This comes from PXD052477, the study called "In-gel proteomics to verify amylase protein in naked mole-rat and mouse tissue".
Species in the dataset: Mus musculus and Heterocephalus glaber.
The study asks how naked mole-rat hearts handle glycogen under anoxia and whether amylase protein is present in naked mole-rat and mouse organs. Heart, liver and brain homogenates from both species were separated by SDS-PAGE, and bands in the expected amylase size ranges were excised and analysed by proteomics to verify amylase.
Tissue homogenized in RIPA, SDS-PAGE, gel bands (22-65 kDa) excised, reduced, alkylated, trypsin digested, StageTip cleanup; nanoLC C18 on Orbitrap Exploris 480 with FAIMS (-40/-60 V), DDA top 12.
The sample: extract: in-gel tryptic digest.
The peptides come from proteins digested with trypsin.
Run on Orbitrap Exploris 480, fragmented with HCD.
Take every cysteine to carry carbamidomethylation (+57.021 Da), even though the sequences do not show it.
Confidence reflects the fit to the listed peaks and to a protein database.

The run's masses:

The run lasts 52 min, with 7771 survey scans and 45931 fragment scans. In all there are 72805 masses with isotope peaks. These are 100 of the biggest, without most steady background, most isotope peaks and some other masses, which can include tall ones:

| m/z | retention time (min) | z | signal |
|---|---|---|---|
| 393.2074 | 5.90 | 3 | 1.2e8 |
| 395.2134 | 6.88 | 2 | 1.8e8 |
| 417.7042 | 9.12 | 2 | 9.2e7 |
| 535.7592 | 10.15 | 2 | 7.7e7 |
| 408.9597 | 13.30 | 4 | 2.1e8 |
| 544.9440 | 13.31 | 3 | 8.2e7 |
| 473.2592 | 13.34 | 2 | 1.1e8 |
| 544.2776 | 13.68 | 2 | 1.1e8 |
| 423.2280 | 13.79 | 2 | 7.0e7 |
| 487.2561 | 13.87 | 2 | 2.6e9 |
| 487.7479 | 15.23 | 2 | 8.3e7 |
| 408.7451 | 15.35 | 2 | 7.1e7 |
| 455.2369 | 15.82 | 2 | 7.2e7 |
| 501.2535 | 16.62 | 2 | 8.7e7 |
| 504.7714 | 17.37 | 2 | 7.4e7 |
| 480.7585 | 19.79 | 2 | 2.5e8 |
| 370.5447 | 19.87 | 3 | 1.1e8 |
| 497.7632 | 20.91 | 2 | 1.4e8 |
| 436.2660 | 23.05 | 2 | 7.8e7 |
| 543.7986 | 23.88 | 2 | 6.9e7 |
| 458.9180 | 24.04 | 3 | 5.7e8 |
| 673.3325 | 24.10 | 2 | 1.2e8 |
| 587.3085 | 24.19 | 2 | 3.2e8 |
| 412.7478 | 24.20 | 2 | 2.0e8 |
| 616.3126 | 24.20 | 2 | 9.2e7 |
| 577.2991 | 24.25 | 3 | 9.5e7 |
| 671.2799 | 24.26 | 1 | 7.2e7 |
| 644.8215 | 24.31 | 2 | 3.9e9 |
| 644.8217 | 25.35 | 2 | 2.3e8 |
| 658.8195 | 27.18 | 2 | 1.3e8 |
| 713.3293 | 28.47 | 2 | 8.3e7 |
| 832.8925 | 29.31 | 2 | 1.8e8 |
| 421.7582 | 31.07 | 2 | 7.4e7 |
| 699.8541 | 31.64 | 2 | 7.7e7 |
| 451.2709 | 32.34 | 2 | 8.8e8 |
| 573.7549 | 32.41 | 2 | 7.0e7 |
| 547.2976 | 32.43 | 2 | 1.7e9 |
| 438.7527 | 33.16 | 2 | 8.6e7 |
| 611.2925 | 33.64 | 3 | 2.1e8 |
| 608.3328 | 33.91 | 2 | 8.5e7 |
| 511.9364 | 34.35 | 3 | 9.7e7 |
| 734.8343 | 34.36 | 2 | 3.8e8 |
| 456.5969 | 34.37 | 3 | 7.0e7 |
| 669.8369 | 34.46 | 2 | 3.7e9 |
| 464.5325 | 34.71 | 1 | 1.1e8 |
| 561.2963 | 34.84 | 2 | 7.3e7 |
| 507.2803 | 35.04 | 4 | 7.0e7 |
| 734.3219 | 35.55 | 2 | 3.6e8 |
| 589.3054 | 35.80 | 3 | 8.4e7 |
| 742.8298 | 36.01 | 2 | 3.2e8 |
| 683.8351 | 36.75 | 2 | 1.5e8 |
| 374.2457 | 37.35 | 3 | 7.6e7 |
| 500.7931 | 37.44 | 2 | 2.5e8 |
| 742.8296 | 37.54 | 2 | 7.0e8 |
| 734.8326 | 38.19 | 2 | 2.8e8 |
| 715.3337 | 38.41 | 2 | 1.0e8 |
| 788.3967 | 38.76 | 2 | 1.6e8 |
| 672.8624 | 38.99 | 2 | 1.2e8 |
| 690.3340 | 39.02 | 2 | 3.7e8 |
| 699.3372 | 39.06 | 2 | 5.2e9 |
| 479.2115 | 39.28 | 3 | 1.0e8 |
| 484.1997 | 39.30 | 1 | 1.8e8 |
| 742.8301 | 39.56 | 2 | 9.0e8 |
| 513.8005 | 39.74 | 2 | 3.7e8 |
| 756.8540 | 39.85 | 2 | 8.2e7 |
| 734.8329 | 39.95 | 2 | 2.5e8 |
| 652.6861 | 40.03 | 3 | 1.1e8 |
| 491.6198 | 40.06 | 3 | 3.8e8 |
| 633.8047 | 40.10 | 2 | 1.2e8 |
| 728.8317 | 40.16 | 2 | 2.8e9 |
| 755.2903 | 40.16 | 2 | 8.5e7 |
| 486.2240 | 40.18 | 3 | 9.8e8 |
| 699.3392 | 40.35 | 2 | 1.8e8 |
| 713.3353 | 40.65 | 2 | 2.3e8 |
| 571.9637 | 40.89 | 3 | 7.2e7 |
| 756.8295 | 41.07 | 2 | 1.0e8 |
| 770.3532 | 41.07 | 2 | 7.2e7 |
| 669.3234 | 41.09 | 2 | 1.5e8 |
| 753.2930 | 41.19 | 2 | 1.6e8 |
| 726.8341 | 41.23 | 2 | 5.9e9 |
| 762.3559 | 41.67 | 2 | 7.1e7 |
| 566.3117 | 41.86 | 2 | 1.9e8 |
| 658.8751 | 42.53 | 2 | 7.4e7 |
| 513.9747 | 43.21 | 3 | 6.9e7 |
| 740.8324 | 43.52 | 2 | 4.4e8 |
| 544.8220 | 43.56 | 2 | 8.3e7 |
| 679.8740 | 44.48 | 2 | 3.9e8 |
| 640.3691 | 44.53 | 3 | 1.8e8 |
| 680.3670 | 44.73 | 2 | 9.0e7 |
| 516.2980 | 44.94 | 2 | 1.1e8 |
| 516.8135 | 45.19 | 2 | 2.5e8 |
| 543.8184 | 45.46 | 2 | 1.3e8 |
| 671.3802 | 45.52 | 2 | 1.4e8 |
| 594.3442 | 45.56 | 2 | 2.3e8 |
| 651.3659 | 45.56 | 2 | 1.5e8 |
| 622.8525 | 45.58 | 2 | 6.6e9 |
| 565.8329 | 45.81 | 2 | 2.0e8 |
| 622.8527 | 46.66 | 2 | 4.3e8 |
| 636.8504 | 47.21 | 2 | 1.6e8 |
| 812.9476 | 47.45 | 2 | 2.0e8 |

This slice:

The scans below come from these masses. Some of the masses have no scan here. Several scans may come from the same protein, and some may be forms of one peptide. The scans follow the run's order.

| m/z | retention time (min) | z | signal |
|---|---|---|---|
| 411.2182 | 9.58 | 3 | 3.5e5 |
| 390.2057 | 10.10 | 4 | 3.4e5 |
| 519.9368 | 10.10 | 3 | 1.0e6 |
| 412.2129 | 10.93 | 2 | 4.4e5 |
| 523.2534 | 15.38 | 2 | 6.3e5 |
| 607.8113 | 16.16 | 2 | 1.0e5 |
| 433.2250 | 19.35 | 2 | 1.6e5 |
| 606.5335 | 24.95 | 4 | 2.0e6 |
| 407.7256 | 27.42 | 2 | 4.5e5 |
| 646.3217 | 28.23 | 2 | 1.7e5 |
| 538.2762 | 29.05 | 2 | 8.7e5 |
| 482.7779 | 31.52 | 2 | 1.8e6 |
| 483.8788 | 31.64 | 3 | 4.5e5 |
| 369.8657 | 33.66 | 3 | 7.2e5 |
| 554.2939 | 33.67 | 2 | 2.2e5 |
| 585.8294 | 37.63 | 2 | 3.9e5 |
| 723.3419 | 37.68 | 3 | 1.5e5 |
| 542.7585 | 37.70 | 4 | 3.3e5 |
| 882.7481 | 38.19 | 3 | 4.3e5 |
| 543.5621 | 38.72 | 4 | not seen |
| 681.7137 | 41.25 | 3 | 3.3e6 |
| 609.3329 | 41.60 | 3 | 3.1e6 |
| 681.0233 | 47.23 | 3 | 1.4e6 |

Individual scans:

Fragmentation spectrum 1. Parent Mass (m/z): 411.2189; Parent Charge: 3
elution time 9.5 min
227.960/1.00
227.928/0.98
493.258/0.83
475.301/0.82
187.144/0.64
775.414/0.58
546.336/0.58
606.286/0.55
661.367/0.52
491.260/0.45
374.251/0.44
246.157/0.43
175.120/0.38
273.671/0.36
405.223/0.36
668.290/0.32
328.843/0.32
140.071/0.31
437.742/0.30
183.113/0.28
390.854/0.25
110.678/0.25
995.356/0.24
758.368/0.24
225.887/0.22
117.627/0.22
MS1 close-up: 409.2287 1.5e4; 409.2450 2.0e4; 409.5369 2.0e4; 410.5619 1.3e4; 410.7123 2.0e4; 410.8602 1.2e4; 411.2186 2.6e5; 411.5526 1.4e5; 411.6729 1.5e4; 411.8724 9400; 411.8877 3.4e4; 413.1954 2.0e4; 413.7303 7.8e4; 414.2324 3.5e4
Candidates, best first:
  QTQVNDATKAR (99%)
From: U4/U6 small nuclear ribonucleoprotein Prp31 (PRPF31, A0A0P6IXU4, Heterocephalus glaber)
Annotated peaks:
493.258: y9-NH3++
475.301: y4
775.414: y7
546.336: y5
661.367: y6
374.251: y3
246.157: y2
175.120: y1
273.671: y5++
437.742: y8++

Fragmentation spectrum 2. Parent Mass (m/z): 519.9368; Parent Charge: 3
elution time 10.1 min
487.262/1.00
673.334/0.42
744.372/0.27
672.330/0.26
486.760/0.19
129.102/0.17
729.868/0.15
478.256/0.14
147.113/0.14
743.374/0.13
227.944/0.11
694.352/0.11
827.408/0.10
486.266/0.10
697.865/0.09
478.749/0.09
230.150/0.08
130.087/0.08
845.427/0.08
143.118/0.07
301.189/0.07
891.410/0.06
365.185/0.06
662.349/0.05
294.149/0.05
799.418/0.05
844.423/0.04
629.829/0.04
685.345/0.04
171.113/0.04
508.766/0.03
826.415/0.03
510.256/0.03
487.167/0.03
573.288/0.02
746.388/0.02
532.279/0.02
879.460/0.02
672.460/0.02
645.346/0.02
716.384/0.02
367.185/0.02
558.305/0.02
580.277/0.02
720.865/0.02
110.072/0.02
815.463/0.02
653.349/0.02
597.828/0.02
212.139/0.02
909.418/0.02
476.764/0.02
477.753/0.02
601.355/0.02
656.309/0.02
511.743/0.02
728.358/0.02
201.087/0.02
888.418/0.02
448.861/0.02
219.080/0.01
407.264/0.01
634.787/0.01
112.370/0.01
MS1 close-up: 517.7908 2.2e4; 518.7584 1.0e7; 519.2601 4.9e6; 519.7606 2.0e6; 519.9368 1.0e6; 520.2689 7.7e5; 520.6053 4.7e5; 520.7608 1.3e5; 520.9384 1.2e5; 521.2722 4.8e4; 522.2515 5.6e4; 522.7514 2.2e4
Candidates, best first:
  VAEIEHAEKEKM[+15.9949]K (99%)
From: T-complex protein 1 subunit beta (Cct2, P80314, Mus musculus)
Annotated peaks:
129.102: y1-H2O
729.868: y12++
147.113: y1
694.352: y11++
697.865: y12-CH4SO++
230.150: y2-CH4SO
130.087: y1-NH3
143.118: a2
662.349: y5-NH3
294.149: y2
629.829: y10++
685.345: y11-H2O++
171.113: b2
508.766: y8++
573.288: y9++
879.460: y7
720.865: y12-H2O++
110.072: imm(H)
815.463: y7-CH4SO
597.828: y10-CH4SO++
476.764: y8-CH4SO++
Probable second peptide in the scan: RLTDADAM[+15.9949]K [z=2] - y3 365.185, b4 486.266, b6 672.330, b7 743.374

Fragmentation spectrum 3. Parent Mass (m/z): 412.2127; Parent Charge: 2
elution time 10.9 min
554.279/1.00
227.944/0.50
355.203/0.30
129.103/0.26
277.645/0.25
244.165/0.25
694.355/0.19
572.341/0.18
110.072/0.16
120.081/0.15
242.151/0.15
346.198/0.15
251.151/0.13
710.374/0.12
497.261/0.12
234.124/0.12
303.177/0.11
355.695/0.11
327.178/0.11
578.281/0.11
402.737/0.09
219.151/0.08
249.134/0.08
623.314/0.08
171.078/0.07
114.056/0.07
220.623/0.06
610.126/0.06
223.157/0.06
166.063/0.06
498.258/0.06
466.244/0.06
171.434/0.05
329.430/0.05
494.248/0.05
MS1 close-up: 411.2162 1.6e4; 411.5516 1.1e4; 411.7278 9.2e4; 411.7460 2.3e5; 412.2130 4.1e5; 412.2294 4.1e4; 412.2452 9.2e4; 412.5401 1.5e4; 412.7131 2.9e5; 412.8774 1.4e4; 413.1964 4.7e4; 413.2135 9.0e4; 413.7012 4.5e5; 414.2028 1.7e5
Candidates, best first:
  [+42.0106]-AGVGGHAGR (99%)
From: Putative E3 ubiquitin-protein ligase UBR7 (UBR7, A0A0P6JY99, Heterocephalus glaber)
Annotated peaks:
554.279: y6
277.645: y6++
110.072: imm(H)
242.151: a3
710.374: y8
497.261: y5
303.177: y3
355.695: y8++
327.178: y7++
249.134: y5++
171.078: b2
114.056: b1
220.623: y4++

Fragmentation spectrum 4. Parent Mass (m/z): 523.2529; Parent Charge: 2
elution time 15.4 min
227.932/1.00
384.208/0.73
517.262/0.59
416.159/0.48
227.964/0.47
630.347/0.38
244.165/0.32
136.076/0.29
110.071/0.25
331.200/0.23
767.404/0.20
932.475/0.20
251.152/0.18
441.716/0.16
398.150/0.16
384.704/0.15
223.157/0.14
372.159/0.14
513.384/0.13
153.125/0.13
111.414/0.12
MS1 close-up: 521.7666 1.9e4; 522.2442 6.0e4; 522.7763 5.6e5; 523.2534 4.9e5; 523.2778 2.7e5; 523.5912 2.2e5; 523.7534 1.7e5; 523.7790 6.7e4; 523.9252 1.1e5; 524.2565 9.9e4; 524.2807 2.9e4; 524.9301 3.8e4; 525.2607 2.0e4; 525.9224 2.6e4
Candidates, best first:
  YDHLGESPK (99%)
From: NADH-ubiquinone oxidoreductase 75 kDa subunit, mitochondrial (GW7_17583, G5C5M0, Heterocephalus glaber)
Annotated peaks:
384.208: y7++
517.262: y5
416.159: b3
630.347: y6
244.165: y2
136.076: imm(Y)
110.071: imm(H)
331.200: y3
767.404: y7
251.152: internal HL
441.716: y8++
398.150: b3-H2O
223.157: internal HL-CO

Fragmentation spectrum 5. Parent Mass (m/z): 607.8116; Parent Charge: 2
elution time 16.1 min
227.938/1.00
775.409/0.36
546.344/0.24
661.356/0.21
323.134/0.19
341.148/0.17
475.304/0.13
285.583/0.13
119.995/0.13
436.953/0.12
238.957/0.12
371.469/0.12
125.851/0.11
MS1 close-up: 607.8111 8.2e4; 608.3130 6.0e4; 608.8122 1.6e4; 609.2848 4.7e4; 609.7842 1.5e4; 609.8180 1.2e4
Relative to scan 1, this peptide measures about 17.03 Da lighter. The peaks in common include scan 1's y4, y5, y6 and y7.
Candidates, best first:
  [-17.0265]-QTQVNDATKAR (99%)
From: U4/U6 small nuclear ribonucleoprotein Prp31 (PRPF31, A0A0P6IXU4, Heterocephalus glaber)
Annotated peaks:
775.409: y7
546.344: y5
661.356: y6
323.134: b3-H2O
341.148: b3
475.304: y4

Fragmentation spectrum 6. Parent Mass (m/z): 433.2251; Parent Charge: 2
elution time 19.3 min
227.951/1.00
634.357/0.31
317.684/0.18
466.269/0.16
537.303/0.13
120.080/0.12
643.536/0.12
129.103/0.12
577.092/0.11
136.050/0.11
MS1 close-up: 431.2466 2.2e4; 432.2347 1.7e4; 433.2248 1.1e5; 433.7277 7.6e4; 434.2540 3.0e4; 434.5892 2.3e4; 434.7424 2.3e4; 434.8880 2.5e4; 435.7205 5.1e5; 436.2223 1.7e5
Candidates, best first:
  SGSPAATFK (90%)
From: Glutamate-rich WD repeat-containing protein 1 (Grwd1, G5B8A8, Heterocephalus glaber)
Annotated peaks:
634.357: y6
317.684: y6++
466.269: y4
537.303: y5
120.080: imm(F)
129.103: y1-H2O

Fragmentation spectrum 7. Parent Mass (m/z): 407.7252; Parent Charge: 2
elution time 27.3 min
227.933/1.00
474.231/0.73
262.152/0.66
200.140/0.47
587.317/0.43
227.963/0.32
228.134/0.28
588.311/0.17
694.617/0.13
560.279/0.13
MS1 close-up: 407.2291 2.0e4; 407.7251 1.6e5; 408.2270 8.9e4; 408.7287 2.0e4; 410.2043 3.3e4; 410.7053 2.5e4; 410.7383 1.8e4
Candidates, best first:
  NLLPDSR (95%)
From: Coronin (Coro1b, G5BSA5, Heterocephalus glaber)
Annotated peaks:
474.231: y4
262.152: y2
200.140: a2
587.317: y5
228.134: b2

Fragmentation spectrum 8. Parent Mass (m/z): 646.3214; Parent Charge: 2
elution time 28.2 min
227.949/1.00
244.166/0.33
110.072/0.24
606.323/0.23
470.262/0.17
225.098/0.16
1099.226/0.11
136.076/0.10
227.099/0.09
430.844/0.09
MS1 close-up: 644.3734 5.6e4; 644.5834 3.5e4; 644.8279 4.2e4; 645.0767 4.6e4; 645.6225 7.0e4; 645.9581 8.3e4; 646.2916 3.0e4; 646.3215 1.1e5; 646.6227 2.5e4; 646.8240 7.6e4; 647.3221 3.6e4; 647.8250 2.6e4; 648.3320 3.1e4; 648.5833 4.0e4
Candidates, best first:
  HSLASYYPEPK (90%)
From: Malic enzyme (Me3, A0AAX6Q9T4, Heterocephalus glaber)
Annotated peaks:
244.166: y2
110.072: imm(H)
470.262: y4
225.098: b2
136.076: imm(Y)

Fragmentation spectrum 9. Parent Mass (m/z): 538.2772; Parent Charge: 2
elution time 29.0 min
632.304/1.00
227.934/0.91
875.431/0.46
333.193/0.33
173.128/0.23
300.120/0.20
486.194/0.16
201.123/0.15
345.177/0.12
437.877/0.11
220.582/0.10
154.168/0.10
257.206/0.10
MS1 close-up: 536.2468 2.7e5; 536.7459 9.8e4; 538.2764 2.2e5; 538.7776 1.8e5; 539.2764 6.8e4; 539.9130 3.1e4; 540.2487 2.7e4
Candidates, best first:
  VTSGVPSDWK (90%)
From: NADH-ubiquinone oxidoreductase 75 kDa subunit, mitochondrial (GW7_17583, G5C5M0, Heterocephalus glaber)
Annotated peaks:
632.304: y5
875.431: y8
333.193: y2
173.128: a2
300.120: internal PSD
201.123: b2
345.177: b4

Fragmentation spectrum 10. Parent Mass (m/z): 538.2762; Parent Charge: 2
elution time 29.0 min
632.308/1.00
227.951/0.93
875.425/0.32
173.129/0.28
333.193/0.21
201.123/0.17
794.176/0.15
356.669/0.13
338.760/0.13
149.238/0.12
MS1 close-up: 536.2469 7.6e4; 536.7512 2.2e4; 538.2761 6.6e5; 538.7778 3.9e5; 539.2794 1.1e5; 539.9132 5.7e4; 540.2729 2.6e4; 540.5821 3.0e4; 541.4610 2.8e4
Same precursor as scan 9 and at about the same time. Shared peaks include scan 9's b2, y2, y5 and y8.
Candidates, best first:
  VTSGVPSDWK (90%)
From: NADH-ubiquinone oxidoreductase 75 kDa subunit, mitochondrial (GW7_17583, G5C5M0, Heterocephalus glaber)
Annotated peaks:
632.308: y5
875.425: y8
173.129: a2
333.193: y2
201.123: b2

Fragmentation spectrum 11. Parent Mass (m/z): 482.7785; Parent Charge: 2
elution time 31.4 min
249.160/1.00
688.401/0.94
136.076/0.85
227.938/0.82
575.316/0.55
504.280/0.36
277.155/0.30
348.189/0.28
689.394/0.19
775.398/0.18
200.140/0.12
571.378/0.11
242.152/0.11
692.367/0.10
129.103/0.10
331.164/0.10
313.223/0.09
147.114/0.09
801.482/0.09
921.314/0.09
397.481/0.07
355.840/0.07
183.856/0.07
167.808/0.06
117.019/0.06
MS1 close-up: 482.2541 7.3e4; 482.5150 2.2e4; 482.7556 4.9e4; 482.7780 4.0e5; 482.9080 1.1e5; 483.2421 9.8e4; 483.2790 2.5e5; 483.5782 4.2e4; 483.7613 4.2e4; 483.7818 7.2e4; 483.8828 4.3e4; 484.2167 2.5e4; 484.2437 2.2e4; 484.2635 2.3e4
Candidates, best first: none found

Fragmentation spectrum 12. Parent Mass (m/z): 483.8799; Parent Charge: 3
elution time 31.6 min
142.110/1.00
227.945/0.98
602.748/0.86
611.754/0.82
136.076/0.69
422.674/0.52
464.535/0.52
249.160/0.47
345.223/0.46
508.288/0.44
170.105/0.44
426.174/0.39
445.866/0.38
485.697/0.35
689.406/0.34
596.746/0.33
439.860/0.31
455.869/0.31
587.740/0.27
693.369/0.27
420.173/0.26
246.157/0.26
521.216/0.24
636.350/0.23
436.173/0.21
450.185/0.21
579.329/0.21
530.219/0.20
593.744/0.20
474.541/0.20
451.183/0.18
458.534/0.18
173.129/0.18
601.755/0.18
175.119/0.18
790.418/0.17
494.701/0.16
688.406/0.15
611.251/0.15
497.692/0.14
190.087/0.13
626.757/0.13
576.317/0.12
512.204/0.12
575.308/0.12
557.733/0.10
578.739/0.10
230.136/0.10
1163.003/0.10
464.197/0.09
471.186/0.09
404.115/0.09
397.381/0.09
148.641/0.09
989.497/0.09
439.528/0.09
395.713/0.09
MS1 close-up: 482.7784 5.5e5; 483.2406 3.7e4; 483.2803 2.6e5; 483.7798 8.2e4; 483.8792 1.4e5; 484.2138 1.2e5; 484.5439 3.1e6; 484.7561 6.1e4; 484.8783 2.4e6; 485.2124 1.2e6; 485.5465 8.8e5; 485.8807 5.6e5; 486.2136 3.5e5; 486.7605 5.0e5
Candidates, best first: none found

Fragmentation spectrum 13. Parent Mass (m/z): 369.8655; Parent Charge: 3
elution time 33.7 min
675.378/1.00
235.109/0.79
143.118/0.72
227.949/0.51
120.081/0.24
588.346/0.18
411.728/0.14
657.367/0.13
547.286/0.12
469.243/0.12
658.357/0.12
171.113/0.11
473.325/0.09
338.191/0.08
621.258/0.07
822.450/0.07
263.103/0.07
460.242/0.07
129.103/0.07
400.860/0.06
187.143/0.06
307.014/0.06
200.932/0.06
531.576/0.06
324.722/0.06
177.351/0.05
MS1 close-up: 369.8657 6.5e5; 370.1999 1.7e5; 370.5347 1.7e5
Candidates, best first:
  GLDFSDRIGK (99%)
From: Dynactin subunit 2 (Dctn2, Q99KJ8, Mus musculus)
Annotated peaks:
675.378: y6
235.109: internal FS
143.118: a2
120.081: imm(F)
588.346: y5
411.728: y7++
657.367: y6-H2O
469.243: y8++
658.357: y6-NH3
171.113: b2
473.325: y4
338.191: y6++
822.450: y7
263.103: internal DF
460.242: y8-H2O++
129.103: y1-H2O

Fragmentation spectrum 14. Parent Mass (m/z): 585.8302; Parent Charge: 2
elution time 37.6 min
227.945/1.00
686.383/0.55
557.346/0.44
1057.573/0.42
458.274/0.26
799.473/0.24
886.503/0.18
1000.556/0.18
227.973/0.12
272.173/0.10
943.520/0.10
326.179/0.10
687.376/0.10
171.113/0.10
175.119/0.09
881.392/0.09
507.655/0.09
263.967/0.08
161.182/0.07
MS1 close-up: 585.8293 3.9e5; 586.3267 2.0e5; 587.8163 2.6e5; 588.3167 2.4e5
Candidates, best first:
  LGGGSIEVSVPR (99%)
From: Far upstream element-binding protein 3 (FUBP3, A0A0N8ETQ0, Heterocephalus glaber)
Annotated peaks:
686.383: y6
557.346: y5
1057.573: y11
458.274: y4
799.473: y7
886.503: y8
1000.556: y10
272.173: y2
943.520: y9
171.113: b2
175.119: y1

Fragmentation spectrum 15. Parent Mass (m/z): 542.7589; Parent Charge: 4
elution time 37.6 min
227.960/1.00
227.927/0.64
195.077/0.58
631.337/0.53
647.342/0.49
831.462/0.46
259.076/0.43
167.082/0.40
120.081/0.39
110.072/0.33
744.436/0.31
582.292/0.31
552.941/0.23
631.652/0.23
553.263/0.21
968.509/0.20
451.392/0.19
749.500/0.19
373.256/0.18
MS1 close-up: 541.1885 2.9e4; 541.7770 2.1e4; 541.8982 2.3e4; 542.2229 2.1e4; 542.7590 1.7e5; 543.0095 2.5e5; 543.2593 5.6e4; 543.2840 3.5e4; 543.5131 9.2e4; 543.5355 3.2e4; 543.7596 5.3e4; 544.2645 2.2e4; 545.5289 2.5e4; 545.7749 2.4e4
Candidates, best first:
  EM[+15.9949]FAQDHPEVHSLEEVVR (90%)
From: Malic enzyme (Me3, A0AAX6Q9T4, Heterocephalus glaber)
Annotated peaks:
631.337: y5
647.342: y11++
831.462: y7
259.076: b2-H2O
120.081: imm(F)
110.072: imm(H)
744.436: y6
582.292: y15+++
968.509: y8
373.256: y3

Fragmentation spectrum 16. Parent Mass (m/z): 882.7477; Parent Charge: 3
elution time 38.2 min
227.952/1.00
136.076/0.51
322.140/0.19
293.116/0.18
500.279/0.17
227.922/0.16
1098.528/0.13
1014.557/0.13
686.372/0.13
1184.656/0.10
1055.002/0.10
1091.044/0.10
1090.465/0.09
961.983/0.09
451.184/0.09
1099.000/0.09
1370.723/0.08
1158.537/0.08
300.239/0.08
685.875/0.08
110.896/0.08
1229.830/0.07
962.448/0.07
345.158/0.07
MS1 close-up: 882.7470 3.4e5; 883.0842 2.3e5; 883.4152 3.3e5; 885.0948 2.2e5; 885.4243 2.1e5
Candidates, best first:
  TGYESGEYEM[+15.9949]LGEGLGVKETPQQK (90%)
From: Dynactin subunit 2 (DCTN2, G5BED0, Heterocephalus glaber)
Annotated peaks:
136.076: imm(Y)
322.140: b3
293.116: internal YE
500.279: y4
1098.528: y20++
1014.557: y9
686.372: y13++ iso1
1184.656: y11
1055.002: y19++
961.983: y17++
451.184: b4
1370.723: y13
685.875: y13++

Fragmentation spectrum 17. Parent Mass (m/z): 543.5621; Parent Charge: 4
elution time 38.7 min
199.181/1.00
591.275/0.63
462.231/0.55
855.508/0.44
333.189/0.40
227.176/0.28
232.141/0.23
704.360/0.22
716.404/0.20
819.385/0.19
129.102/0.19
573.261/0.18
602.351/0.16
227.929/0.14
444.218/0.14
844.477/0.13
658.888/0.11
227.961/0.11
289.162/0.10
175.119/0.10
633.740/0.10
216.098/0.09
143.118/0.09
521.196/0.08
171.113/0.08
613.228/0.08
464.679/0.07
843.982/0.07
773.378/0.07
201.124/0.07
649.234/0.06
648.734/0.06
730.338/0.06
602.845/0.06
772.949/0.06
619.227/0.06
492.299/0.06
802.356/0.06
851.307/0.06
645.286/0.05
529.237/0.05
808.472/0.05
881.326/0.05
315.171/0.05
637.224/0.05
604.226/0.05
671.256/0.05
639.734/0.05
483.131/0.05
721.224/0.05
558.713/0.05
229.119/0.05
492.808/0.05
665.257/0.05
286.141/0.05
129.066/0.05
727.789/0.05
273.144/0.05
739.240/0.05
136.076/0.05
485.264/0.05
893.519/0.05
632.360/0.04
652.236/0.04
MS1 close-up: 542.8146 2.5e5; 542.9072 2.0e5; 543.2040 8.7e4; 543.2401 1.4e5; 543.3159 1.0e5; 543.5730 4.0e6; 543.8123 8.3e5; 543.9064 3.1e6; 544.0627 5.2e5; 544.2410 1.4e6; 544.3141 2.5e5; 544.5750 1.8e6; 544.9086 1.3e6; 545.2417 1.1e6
Candidates, best first:
  VASQVAALDLGYKPGVEAVRK (99%)
From: NADH-ubiquinone oxidoreductase 75 kDa subunit, mitochondrial (GW7_17583, G5C5M0, Heterocephalus glaber)
Annotated peaks:
855.508: y8
716.404: y13++
129.102: y1-H2O
844.477: y16++ iso1
658.888: y12++
143.118: a2
171.113: b2
843.982: y16++
772.949: y14++
492.299: y9++
808.472: y15++
136.076: imm(Y)
485.264: b5
893.519: y17++

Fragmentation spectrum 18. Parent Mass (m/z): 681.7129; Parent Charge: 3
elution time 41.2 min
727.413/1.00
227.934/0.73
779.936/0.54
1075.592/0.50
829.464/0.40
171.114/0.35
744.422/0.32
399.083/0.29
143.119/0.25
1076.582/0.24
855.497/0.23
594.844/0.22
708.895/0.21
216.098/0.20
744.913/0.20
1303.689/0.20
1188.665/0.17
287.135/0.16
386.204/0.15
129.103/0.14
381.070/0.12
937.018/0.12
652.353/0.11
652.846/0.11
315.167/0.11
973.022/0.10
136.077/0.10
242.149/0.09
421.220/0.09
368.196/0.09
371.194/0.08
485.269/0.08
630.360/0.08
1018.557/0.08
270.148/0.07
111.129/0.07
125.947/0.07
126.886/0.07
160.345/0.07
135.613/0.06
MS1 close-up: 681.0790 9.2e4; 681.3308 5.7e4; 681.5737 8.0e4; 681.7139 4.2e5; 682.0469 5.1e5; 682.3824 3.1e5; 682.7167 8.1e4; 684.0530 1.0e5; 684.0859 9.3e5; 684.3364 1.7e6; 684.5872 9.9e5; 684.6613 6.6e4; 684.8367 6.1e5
Against scan 17, the neutral mass is about 128.10 Da lighter. The peaks in common include that scan's b2 and b5. Moved by the same mass, divided by the ion's charge: that scan's y8 to 727.413 (y7 here), y12++ to 594.844 (y11++ here), y13++ to 652.353 (y12++ here), y14++ to 708.895 (y13++ here), y15++ to 744.422 (y14++ here).
Candidates, best first:
  VASQVAALDLGYKPGVEAVR (99%)
From: NADH-ubiquinone oxidoreductase 75 kDa subunit, mitochondrial (GW7_17583, G5C5M0, Heterocephalus glaber)
Annotated peaks:
727.413: y7
779.936: y15++
1075.592: y10
829.464: y16++
171.114: b2
744.422: y14++
143.119: a2
855.497: y8
594.844: y11++
708.895: y13++
216.098: internal SQ
1303.689: y12
1188.665: y11
287.135: internal ASQ
386.204: b4
937.018: y18++
652.353: y12++
315.167: internal SQV
136.077: imm(Y)
242.149: internal VAA
368.196: b4-H2O
371.194: internal AALD
485.269: b5
630.360: y6
1018.557: y9

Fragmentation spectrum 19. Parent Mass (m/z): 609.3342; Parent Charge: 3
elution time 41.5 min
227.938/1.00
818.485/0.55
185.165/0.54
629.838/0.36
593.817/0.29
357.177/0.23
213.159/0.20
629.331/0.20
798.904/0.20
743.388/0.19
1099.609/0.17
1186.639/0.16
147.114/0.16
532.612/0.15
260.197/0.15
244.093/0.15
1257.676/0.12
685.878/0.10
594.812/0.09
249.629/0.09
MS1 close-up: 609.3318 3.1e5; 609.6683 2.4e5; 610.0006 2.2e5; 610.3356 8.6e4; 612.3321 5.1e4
Candidates, best first:
  VLQDIASGSHPFSQVLK (99%)
From: NADH-ubiquinone oxidoreductase 75 kDa subunit, mitochondrial (GW7_17583, G5C5M0, Heterocephalus glaber)
Annotated peaks:
818.485: y7
185.165: a2
593.817: y11++
357.177: internal LQD
213.159: b2
629.331: y12++
798.904: y15-NH3++
743.388: y14++
1099.609: y10
1186.639: y11
147.114: y1
260.197: y2
244.093: internal QD
1257.676: y12
685.878: y13++

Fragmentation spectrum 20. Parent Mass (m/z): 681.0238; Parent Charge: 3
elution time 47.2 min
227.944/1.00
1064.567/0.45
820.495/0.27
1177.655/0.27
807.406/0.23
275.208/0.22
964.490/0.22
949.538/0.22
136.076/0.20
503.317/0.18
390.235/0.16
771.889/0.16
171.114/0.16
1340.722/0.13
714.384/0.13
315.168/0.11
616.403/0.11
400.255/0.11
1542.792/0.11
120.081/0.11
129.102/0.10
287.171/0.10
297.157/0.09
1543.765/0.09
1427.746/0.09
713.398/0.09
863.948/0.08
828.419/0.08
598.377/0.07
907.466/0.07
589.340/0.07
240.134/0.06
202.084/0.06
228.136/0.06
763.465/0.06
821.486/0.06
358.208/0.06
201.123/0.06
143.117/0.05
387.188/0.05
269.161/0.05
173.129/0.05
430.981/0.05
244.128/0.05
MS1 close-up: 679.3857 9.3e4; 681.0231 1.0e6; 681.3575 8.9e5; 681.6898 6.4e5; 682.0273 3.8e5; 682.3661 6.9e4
Candidates, best first:
  LGGSLADSYLDEGFLLDKK (99%)
From: T-complex protein 1 subunit beta (Cct2, P80314, Mus musculus)
Annotated peaks:
1064.567: y9
820.495: y7
1177.655: y10
807.406: y14++
275.208: y2
964.490: y18++
949.538: y8
136.076: imm(Y)
503.317: y4
390.235: y3
771.889: y13++
171.114: b2
1340.722: y11
714.384: y12++
315.168: b4
616.403: y5
1542.792: y13
120.081: imm(F)
129.102: y1-H2O
287.171: a4
297.157: b4-H2O
1427.746: y12
863.948: y15++
907.466: y16++
202.084: internal GGS
228.136: b3
763.465: y6
201.123: internal SL
143.117: a2
387.188: internal SLAD
173.129: internal SL-CO
244.128: internal DK

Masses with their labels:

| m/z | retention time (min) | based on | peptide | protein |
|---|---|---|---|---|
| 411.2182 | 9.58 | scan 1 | QTQVNDATKAR | PRPF31 |
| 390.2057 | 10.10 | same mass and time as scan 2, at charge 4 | VAEIEHAEKEKM[+15.9949]K | Cct2 |
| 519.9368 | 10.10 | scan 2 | VAEIEHAEKEKM[+15.9949]K | Cct2 |
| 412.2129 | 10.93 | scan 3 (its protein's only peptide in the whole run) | [+42.0106]-AGVGGHAGR | UBR7 (rests on one peptide) |
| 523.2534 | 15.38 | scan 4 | YDHLGESPK | NADH-ubiquinone oxidoreductase 75 kDa subunit, mitochondrial (G5C5M0) |
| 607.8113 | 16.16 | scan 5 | [-17.0265]-QTQVNDATKAR | PRPF31 |
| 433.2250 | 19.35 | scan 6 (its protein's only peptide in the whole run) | SGSPAATFK | Grwd1 (rests on one peptide) |
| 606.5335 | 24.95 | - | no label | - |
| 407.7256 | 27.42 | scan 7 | NLLPDSR | Coro1b |
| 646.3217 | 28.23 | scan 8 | HSLASYYPEPK | Me3 |
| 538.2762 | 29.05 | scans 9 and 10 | VTSGVPSDWK | NADH-ubiquinone oxidoreductase 75 kDa subunit, mitochondrial (G5C5M0) |
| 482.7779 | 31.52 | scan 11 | no label | - |
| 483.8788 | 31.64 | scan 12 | no label | - |
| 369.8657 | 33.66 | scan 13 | GLDFSDRIGK | Dctn2 |
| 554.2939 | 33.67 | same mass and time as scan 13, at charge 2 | GLDFSDRIGK | Dctn2 |
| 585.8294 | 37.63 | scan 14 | LGGGSIEVSVPR | FUBP3 |
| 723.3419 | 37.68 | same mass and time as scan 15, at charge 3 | EM[+15.9949]FAQDHPEVHSLEEVVR | Me3 |
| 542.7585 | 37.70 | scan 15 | EM[+15.9949]FAQDHPEVHSLEEVVR | Me3 |
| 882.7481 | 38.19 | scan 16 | TGYESGEYEM[+15.9949]LGEGLGVKETPQQK | DCTN2 |
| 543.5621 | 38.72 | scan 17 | VASQVAALDLGYKPGVEAVRK | NADH-ubiquinone oxidoreductase 75 kDa subunit, mitochondrial (G5C5M0) |
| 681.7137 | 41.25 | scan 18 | VASQVAALDLGYKPGVEAVR | NADH-ubiquinone oxidoreductase 75 kDa subunit, mitochondrial (G5C5M0) |
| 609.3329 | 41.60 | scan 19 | VLQDIASGSHPFSQVLK | NADH-ubiquinone oxidoreductase 75 kDa subunit, mitochondrial (G5C5M0) |
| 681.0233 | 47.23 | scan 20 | LGGSLADSYLDEGFLLDKK | Cct2 |

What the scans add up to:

- Scans 2 and 20: 2 peptides of T-complex protein 1 subunit beta (Cct2, P80314, Mus musculus). These scans cover residues 205-223 and 264-276 of its 535 residues.
- Scans 4, 9, 10, 17, 18 and 19: 5 peptides of NADH-ubiquinone oxidoreductase 75 kDa subunit, mitochondrial (GW7_17583, G5C5M0, Heterocephalus glaber). These scans cover residues 442-467, 502-511 and 519-539 of its 727 residues.
- Scans 8 and 15: 2 peptides of Malic enzyme (Me3, A0AAX6Q9T4, Heterocephalus glaber). These scans cover residues 387-404 and 559-569 of its 604 residues.